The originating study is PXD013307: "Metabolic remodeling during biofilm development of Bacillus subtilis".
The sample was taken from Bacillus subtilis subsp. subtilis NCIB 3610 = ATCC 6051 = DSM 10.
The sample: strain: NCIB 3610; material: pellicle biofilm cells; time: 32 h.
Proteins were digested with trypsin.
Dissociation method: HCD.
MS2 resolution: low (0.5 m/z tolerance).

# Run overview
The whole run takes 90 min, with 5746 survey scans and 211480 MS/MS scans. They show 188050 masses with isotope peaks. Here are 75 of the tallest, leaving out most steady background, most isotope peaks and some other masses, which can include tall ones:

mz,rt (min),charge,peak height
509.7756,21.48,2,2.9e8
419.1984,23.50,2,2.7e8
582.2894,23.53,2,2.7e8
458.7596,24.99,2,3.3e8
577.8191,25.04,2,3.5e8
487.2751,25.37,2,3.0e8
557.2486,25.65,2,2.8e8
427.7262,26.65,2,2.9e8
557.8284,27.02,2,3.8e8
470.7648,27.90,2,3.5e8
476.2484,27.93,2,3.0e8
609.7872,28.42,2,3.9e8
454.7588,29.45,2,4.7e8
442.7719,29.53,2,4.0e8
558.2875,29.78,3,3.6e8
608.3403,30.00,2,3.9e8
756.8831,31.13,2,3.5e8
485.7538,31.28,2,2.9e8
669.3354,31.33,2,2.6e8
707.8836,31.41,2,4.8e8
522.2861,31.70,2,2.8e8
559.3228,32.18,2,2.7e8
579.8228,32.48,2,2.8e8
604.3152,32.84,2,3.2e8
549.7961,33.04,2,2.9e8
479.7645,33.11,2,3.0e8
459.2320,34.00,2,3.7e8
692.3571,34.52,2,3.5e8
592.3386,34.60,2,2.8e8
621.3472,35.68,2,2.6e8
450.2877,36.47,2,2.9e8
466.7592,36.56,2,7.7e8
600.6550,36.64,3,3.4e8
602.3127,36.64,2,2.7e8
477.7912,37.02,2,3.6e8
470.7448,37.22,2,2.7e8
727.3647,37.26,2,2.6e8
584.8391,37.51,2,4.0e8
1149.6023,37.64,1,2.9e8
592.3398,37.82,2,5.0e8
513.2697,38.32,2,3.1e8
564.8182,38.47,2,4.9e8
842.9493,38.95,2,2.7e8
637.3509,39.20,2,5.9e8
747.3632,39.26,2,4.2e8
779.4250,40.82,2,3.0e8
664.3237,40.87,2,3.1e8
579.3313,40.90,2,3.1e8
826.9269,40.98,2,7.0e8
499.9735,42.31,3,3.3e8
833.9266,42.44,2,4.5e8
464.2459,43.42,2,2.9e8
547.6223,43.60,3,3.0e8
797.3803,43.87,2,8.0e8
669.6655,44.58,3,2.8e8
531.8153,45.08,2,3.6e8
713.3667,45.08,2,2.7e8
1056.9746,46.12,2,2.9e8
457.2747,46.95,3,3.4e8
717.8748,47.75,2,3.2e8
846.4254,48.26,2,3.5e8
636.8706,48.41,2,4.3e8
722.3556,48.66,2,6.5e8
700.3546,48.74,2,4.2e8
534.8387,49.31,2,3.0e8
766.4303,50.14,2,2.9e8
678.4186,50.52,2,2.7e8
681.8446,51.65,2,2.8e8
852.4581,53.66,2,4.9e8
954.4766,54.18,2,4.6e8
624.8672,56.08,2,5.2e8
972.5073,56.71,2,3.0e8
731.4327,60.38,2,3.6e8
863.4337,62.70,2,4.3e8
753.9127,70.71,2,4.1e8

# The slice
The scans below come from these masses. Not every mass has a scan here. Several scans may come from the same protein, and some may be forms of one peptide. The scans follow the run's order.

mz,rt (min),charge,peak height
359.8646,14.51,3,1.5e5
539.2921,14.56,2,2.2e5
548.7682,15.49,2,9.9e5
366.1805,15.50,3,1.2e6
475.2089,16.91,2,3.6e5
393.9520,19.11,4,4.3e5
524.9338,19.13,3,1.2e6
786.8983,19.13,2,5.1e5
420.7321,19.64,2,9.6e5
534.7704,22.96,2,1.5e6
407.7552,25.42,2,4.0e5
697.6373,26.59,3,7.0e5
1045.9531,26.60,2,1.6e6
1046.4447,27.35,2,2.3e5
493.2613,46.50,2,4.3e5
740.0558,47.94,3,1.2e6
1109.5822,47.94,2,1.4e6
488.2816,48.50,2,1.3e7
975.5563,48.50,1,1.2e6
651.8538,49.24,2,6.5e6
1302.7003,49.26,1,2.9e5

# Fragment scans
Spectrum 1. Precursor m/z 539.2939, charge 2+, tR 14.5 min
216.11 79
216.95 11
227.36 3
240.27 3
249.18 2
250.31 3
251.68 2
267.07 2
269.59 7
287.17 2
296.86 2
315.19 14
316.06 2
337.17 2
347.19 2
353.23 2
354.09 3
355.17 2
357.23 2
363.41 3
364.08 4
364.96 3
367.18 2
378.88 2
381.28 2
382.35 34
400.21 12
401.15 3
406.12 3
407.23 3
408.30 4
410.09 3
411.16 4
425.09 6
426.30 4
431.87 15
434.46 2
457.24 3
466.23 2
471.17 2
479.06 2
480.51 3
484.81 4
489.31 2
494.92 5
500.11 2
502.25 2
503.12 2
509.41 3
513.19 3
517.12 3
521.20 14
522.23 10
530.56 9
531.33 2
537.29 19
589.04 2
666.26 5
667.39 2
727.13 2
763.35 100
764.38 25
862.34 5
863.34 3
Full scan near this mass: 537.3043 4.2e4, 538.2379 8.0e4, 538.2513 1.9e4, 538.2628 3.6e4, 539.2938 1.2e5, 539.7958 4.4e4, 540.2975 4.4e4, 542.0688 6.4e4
Best hit: TNVPEHPKR, 99%
From: Putative ABC transporter substrate-binding lipoprotein YhfQ (yhfQ, C0SP94)
Peak assignments:
- 400.21: y3
- 537.29: y4
- 666.26: y5
- 763.35: y6
- 431.87: y7++
- 216.11: b2
- 315.19: b3
- 287.17: a3
- 382.35: y6++ or y3-H2O
- 530.56: precursor-H2O++
- 401.15: y3 13C
- 667.39: y5 13C
- 764.38: y6 13C

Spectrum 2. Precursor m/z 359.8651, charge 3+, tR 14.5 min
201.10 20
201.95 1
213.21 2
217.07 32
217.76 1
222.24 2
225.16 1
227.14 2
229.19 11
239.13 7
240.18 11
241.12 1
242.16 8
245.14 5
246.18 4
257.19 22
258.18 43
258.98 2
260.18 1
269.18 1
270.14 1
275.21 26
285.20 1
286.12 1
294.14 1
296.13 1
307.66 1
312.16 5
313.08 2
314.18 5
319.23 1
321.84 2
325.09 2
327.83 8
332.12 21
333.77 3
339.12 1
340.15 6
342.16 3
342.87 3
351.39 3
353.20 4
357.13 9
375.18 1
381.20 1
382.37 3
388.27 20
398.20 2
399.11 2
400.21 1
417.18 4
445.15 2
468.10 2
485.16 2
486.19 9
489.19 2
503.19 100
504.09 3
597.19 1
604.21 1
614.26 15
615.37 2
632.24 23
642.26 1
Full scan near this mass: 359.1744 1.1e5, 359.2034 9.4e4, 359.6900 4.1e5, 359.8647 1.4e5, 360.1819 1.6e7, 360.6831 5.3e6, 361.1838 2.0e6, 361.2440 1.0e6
Best hit: TNVPEHPKR, 60%
From: Putative ABC transporter substrate-binding lipoprotein YhfQ (yhfQ, C0SP94), if the peptide is right
Peak assignments:
- 333.77: y5++
- 388.27: b7++

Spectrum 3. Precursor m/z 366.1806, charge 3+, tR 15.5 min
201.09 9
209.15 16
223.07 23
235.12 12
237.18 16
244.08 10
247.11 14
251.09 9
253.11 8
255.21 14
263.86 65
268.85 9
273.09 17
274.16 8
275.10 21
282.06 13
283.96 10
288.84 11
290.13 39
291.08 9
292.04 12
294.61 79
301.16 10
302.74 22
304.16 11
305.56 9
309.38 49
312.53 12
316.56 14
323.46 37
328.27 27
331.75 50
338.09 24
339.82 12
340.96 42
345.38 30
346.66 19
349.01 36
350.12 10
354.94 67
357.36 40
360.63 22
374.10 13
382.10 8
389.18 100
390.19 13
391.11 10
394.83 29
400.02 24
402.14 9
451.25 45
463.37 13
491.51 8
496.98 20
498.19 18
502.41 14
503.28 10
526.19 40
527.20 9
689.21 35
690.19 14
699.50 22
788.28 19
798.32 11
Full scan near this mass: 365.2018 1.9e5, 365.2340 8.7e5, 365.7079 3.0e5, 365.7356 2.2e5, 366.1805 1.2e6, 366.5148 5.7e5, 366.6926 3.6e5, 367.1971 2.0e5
Best hit: NGHVYHVDR, 99%
From: Putative ABC transporter substrate-binding lipoprotein YhfQ (yhfQ, C0SP94)
Peak assignments:
- 290.13: y2
- 389.18: y3
- 526.19: y4
- 263.86: y4++
- 689.21: y5
- 345.38: y5++
- 788.28: y6
- 394.83: y6++
- 463.37: y7++
- 491.51: y8++
- 354.94: b6++
- 292.04: b3-NH3
- 390.19: y3 13C
- 527.20: y4 13C
- 690.19: y5 13C

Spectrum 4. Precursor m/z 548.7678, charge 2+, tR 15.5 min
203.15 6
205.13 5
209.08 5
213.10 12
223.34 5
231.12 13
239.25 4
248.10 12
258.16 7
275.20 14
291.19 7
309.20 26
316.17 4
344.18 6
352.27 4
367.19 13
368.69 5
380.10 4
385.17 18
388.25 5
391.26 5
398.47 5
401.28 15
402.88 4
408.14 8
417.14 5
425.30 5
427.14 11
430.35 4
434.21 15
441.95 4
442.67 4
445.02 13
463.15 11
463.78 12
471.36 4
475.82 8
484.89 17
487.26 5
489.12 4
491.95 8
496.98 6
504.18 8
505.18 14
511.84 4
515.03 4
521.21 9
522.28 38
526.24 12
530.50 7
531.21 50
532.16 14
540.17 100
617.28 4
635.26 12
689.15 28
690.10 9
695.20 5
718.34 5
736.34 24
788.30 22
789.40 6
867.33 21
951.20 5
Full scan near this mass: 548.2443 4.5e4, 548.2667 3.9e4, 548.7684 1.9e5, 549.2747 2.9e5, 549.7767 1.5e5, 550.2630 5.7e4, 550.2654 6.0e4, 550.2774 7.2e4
The same neutral mass as scan 3, at another charge and at about the same time. Shared peaks include that scan's y4, y5, y6, y7++ and y8++.
Best hit: NGHVYHVDR, 99%
From: Putative ABC transporter substrate-binding lipoprotein YhfQ (yhfQ, C0SP94)
Peak assignments:
- 526.24: y4
- 689.15: y5
- 788.30: y6
- 463.15: y7++
- 491.95: y8++
- 309.20: b3
- 408.14: b4
- 291.19: b3-H2O
- 391.26: b4-NH3
- 540.17: precursor-H2O++
- 690.10: y5 13C

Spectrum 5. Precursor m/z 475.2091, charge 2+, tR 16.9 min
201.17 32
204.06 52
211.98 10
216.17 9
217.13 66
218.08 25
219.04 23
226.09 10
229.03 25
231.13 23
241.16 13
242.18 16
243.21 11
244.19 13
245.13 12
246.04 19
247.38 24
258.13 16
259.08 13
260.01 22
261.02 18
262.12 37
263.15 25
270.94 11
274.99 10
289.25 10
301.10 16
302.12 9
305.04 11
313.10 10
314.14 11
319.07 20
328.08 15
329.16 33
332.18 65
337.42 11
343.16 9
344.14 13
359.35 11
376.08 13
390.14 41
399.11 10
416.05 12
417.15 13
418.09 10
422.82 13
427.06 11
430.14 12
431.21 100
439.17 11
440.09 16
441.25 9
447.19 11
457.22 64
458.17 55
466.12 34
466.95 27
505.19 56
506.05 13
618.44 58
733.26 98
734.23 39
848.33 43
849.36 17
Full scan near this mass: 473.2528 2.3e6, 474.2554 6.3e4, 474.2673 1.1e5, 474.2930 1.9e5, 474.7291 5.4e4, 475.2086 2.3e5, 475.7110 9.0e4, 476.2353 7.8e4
Best hit: TDDLDADGK, 99%
From: Putative ABC transporter substrate-binding lipoprotein YhfQ (yhfQ, C0SP94)
Peak assignments:
- 204.06: y2
- 319.07: y3
- 390.14: y4
- 505.19: y5
- 618.44: y6
- 733.26: y7
- 848.33: y8
- 217.13: b2
- 332.18: b3
- 314.14: b3-H2O
- 427.06: b4-H2O
- 466.12: precursor-H2O++
- 506.05: y5 13C
- 734.23: y7 13C
- 849.36: y8 13C

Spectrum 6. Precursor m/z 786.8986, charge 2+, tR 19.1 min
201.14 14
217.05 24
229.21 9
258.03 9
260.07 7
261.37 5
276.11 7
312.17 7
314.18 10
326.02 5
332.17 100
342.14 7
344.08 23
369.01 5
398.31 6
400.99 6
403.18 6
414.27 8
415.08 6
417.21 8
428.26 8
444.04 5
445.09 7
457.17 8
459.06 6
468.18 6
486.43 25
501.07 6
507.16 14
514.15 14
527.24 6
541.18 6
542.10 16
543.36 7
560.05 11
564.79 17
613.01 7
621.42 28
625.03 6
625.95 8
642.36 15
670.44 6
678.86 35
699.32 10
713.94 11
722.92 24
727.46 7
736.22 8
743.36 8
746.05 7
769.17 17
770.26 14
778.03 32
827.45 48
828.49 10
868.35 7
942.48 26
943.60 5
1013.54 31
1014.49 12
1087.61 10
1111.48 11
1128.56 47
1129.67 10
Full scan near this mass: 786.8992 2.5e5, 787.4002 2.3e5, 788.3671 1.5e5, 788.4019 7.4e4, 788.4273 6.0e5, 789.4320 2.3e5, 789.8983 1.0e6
Compared with scan 5, the neutral mass is about 623.38 Da heavier. Shared peaks include scan 5's b2 and b3. Moved by the same mass: that scan's y2 to 827.45 (y7 here), y3 to 942.48 (y8 here), y4 to 1013.54 (y9 here), y5 to 1128.56 (y10 here).
Best hit: TDDLDADGKRPIEK, 99%
From: Putative ABC transporter substrate-binding lipoprotein YhfQ (yhfQ, C0SP94)
Peak assignments:
- 276.11: y2
- 486.43: y4
- 642.36: y5
- 827.45: y7
- 414.27: y7++
- 942.48: y8
- 1013.54: y9
- 507.16: y9++
- 1128.56: y10
- 564.79: y10++
- 621.42: y11++
- 678.86: y12++
- 217.05: b2
- 332.17: b3
- 445.09: b4
- 560.05: b5
- 1087.61: b10
- 713.94: b13++
- 258.03: y2-H2O
- 468.18: y4-H2O
- 1111.48: y10-NH3
- 314.18: b3-H2O
- 542.10: b5-H2O
- 417.21: a4
- 778.03: precursor-H2O++
- 828.49: y7 13C
- 943.60: y8 13C
- 1014.49: y9 13C
- 1129.67: y10 13C

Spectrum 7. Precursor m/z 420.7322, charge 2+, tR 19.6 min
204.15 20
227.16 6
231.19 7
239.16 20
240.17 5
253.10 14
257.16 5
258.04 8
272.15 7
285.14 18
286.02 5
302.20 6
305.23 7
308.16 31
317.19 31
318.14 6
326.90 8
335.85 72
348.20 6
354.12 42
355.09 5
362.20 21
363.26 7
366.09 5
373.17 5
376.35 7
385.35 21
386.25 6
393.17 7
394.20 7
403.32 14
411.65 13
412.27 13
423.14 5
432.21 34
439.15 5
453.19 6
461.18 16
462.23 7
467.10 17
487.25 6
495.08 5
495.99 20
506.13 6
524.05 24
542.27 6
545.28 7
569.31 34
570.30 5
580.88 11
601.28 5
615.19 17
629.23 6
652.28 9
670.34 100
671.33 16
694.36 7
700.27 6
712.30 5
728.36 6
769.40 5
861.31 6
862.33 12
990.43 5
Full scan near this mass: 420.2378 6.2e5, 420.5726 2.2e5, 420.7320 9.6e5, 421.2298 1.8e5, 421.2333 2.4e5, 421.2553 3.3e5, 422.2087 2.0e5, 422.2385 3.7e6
Best hit: AVTHDLGK, 99%
From: Putative ABC transporter substrate-binding lipoprotein YhfQ (yhfQ, C0SP94)
Peak assignments:
- 204.15: y2
- 317.19: y3
- 432.21: y4
- 569.31: y5
- 285.14: y5++
- 670.34: y6
- 335.85: y6++
- 769.40: y7
- 385.35: y7++
- 272.15: b3
- 694.36: b7
- 652.28: y6-H2O
- 326.90: y6-H2O++
- 506.13: b5-H2O
- 411.65: precursor-H2O++
- 570.30: y5 13C
- 671.33: y6 13C

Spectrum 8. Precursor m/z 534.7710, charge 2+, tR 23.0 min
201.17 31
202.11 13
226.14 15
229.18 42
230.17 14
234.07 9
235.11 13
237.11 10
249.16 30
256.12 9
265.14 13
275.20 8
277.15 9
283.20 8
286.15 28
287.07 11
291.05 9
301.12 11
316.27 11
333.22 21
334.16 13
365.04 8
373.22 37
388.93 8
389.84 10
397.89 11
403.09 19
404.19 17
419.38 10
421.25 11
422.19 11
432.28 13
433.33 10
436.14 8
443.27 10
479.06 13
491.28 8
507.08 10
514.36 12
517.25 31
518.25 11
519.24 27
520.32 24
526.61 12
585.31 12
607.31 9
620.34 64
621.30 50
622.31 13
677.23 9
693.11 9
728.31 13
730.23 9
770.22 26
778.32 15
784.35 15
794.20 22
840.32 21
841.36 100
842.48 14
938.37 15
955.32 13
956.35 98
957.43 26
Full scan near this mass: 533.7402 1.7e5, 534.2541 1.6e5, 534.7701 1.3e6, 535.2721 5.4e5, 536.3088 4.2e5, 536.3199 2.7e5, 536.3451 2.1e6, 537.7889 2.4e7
Best hit: IDGYTSVGTR, 99%
From: Putative ABC transporter substrate-binding lipoprotein YhfQ (yhfQ, C0SP94)
Peak assignments:
- 333.22: y3
- 432.28: y4
- 519.24: y5
- 620.34: y6
- 840.32: y8
- 955.32: y9
- 229.18: b2
- 286.15: b3
- 201.17: a2
- 421.25: a4

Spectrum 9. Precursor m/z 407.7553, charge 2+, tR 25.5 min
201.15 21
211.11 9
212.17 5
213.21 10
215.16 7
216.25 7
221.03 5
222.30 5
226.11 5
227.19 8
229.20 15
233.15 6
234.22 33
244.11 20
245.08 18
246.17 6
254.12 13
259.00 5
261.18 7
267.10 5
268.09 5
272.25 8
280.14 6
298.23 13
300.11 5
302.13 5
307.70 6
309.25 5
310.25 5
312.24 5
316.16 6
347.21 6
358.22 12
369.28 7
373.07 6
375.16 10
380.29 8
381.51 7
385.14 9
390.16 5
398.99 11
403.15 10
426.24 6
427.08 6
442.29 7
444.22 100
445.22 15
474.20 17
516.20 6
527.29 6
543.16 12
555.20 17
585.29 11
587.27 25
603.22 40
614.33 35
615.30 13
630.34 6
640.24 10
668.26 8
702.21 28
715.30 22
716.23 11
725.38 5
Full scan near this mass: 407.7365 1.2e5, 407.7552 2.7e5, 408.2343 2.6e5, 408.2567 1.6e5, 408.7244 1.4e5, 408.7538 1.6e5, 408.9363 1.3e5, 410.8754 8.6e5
Best hit: VTAVPLSK, 95%
From: Uncharacterized HTH-type transcriptional regulator YulB (yulB, O05261)
Peak assignments:
- 234.22: y2
- 347.21: y3
- 444.22: y4
- 543.16: y5
- 614.33: y6
- 715.30: y7
- 358.22: y7++
- 201.15: b2
- 668.26: b7
- 426.24: y4-H2O
- 254.12: b3-H2O
- 244.11: a3
- 272.25: b3 or y5++
- 398.99: precursor-H2O++
- 445.22: y4 13C
- 615.30: y6 13C
- 716.23: y7 13C

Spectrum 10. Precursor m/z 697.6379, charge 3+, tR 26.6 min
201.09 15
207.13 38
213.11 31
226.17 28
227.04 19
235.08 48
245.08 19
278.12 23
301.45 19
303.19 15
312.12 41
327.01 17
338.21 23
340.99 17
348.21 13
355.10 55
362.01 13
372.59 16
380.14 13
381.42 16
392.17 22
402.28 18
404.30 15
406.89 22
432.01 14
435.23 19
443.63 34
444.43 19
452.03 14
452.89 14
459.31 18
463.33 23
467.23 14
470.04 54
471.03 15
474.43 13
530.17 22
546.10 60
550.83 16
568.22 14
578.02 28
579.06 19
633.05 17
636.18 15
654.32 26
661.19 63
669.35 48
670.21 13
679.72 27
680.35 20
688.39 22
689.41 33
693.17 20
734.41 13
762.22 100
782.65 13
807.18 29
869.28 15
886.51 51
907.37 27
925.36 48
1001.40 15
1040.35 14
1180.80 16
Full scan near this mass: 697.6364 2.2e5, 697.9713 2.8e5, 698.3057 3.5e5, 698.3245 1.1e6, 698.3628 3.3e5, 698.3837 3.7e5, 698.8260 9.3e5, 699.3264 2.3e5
Best hit: YAISTSGNSDSSNGGDSVNMK, 99%
From: Putative ABC transporter substrate-binding lipoprotein YhfQ (yhfQ, C0SP94)
Peak assignments:
- 278.12: y2
- 392.17: y3
- 578.02: y5
- 693.17: y6
- 807.18: y8
- 404.30: y8++
- 235.08: b2
- 348.21: b3
- 435.23: b4
- 312.12: b6++
- 680.35: b7
- 907.37: b19++
- 207.13: a2

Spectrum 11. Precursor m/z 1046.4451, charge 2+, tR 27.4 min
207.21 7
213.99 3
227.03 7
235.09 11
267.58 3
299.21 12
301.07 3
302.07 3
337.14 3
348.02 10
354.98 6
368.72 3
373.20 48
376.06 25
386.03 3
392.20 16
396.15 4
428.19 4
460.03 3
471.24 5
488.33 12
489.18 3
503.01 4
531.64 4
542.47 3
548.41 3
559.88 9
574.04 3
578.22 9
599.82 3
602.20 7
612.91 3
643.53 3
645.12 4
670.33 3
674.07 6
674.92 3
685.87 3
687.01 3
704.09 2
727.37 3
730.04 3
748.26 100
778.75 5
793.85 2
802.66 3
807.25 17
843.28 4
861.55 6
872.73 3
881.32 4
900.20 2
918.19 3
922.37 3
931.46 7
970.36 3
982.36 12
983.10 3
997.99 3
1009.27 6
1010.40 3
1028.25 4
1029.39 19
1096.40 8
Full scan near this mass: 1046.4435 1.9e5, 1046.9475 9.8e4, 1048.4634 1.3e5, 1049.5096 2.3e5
Relative to scan 10, this peptide measures about 0.98 Da heavier. Shared peaks include scan 10's b2, b3, y3, y5 and y8.
Best hit: YAISTSGNSDSSN(deam)GGDSVNMK, 98%
From: Putative ABC transporter substrate-binding lipoprotein YhfQ (yhfQ, C0SP94)
Peak assignments:
- 392.20: y3
- 578.22: y5
- 807.25: y8
- 922.37: y9
- 1009.27: y10
- 1096.40: y11
- 235.09: b2
- 348.02: b3
- 881.32: b9
- 1010.40: y10 13C

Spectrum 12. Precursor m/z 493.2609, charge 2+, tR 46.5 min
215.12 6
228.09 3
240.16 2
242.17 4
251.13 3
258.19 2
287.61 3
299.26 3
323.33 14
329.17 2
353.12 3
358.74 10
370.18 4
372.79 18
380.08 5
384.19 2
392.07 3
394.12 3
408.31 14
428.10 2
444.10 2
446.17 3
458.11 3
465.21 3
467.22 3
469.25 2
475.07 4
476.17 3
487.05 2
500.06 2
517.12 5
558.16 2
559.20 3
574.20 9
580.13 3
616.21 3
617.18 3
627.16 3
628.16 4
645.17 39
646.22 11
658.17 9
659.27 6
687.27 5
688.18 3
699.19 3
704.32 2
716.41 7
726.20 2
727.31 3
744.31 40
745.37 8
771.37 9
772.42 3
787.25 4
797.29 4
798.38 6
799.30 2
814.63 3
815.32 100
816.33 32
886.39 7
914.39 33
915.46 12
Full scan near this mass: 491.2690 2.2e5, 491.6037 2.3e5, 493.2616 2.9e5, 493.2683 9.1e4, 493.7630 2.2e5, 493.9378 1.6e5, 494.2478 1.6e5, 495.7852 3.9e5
Best hit: no confident match

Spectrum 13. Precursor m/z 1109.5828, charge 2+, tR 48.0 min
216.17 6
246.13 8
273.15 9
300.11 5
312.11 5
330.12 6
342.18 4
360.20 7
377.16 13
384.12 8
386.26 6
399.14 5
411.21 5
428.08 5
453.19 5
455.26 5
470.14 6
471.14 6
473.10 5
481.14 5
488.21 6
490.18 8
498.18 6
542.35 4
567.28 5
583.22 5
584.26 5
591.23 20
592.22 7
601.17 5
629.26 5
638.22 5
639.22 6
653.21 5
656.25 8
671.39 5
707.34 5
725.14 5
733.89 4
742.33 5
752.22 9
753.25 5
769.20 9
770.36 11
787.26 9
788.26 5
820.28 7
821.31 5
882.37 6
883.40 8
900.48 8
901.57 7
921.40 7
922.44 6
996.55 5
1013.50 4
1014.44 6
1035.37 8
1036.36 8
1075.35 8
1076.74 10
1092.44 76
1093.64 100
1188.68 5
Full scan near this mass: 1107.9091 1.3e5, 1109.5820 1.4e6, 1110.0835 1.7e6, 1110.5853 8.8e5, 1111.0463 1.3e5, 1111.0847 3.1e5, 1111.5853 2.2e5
Best hit: ISANSQSVLLIGNTNDTIMAR, 99%
From: Putative ABC transporter substrate-binding lipoprotein YhfQ (yhfQ, C0SP94)
Peak assignments:
- 246.13: y2
- 377.16: y3
- 490.18: y4
- 591.23: y5
- 820.28: y7
- 921.40: y8
- 1035.37: y9
- 1092.44: y10
- 386.26: b4
- 601.17: b6
- 787.26: b8
- 900.48: b9
- 1013.50: b10
- 455.26: b5-H2O
- 583.22: b6-H2O
- 769.20: b8-H2O
- 770.36: b8-NH3
- 882.37: b9-H2O
- 883.40: b9-NH3
- 996.55: b10-NH3
- 592.22: y5 13C
- 788.26: b8 13C

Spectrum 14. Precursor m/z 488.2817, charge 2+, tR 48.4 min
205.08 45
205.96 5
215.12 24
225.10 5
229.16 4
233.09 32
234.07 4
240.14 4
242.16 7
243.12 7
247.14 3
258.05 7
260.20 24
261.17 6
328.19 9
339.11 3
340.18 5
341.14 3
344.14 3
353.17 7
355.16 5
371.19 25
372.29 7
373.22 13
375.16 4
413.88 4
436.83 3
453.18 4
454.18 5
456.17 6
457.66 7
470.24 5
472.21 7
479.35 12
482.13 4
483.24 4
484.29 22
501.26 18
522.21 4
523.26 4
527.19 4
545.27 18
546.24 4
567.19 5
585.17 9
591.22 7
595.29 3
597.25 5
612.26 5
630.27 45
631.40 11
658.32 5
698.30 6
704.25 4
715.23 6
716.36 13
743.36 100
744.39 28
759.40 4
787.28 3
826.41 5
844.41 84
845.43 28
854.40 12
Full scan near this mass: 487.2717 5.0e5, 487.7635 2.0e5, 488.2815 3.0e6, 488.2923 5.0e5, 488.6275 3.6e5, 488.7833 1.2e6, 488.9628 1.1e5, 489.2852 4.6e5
Best hit: MTLEQLLK, 99%
From: Putative ABC transporter substrate-binding lipoprotein YhfQ (yhfQ, C0SP94)
Peak assignments:
- 260.20: y2
- 373.22: y3
- 501.26: y4
- 630.27: y5
- 743.36: y6
- 844.41: y7
- 233.09: b2
- 716.36: b6
- 242.16: y2-H2O
- 355.16: y3-H2O
- 483.24: y4-H2O
- 484.29: y4-NH3
- 612.26: y5-H2O
- 826.41: y7-H2O
- 215.12: b2-H2O
- 328.19: b3-H2O
- 585.17: b5-H2O
- 698.30: b6-H2O
- 205.08: a2
- 479.35: precursor-H2O++
- 631.40: y5 13C
- 744.39: y6 13C
- 845.43: y7 13C

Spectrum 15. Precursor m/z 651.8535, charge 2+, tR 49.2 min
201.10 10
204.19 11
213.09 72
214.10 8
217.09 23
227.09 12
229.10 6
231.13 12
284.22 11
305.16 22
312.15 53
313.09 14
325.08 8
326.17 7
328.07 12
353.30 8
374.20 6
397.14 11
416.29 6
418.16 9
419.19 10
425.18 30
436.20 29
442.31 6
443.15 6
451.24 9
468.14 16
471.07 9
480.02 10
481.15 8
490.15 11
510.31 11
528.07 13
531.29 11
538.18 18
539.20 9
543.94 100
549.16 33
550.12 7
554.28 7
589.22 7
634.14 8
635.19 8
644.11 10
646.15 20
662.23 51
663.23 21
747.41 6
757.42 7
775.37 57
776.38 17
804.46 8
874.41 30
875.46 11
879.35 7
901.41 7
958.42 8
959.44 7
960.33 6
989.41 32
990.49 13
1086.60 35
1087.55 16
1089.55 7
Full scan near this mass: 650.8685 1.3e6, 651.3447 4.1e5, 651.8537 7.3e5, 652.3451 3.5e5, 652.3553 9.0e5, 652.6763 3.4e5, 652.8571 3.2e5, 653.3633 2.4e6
Best hit: TDPDVIILMTGK, 99%
From: Putative ABC transporter substrate-binding lipoprotein YhfQ (yhfQ, C0SP94)
Peak assignments:
- 204.19: y2
- 305.16: y3
- 436.20: y4
- 549.16: y5
- 662.23: y6
- 775.37: y7
- 874.41: y8
- 989.41: y9
- 1086.60: y10
- 543.94: y10++
- 217.09: b2
- 528.07: b5
- 418.16: y4-H2O
- 419.19: y4-NH3
- 757.42: y7-H2O
- 510.31: b5-H2O
- 550.12: y5 13C
- 663.23: y6 13C
- 776.38: y7 13C
- 875.46: y8 13C
- 990.49: y9 13C
- 1087.55: y10 13C

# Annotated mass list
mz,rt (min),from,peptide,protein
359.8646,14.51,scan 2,TNVPEHPKR (uncertain),"yhfQ, if the peptide is right"
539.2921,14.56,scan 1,TNVPEHPKR,yhfQ
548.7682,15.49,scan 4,NGHVYHVDR,yhfQ
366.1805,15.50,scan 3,NGHVYHVDR,yhfQ
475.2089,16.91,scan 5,TDDLDADGK,yhfQ
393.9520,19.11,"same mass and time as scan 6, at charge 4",TDDLDADGKRPIEK,yhfQ
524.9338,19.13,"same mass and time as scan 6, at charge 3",TDDLDADGKRPIEK,yhfQ
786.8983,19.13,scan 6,TDDLDADGKRPIEK,yhfQ
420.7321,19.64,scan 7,AVTHDLGK,yhfQ
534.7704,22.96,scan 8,IDGYTSVGTR,yhfQ
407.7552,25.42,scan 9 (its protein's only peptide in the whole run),VTAVPLSK,yulB (rests on one peptide)
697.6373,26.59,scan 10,YAISTSGNSDSSNGGDSVNMK,yhfQ
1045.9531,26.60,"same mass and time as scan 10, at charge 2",YAISTSGNSDSSNGGDSVNMK,yhfQ
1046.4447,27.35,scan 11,YAISTSGNSDSSN(deam)GGDSVNMK,yhfQ
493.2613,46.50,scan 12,unlabelled,-
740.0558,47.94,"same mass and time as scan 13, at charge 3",ISANSQSVLLIGNTNDTIMAR,yhfQ
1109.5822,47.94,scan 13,ISANSQSVLLIGNTNDTIMAR,yhfQ
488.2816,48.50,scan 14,MTLEQLLK,yhfQ
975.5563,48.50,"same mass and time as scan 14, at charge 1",MTLEQLLK,yhfQ
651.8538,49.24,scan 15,TDPDVIILMTGK,yhfQ
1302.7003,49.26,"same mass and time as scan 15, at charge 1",TDPDVIILMTGK,yhfQ

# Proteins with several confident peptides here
- Scans 1, 3, 4, 5, 6, 7, 8, 10, 11, 13, 14 and 15: 10 peptides of Putative ABC transporter substrate-binding lipoprotein YhfQ (yhfQ, C0SP94). These scans cover residues 35-51, 91-100, 184-204, 221-275 and 287-295 of its 323 residues. Scan 2 may belong here too.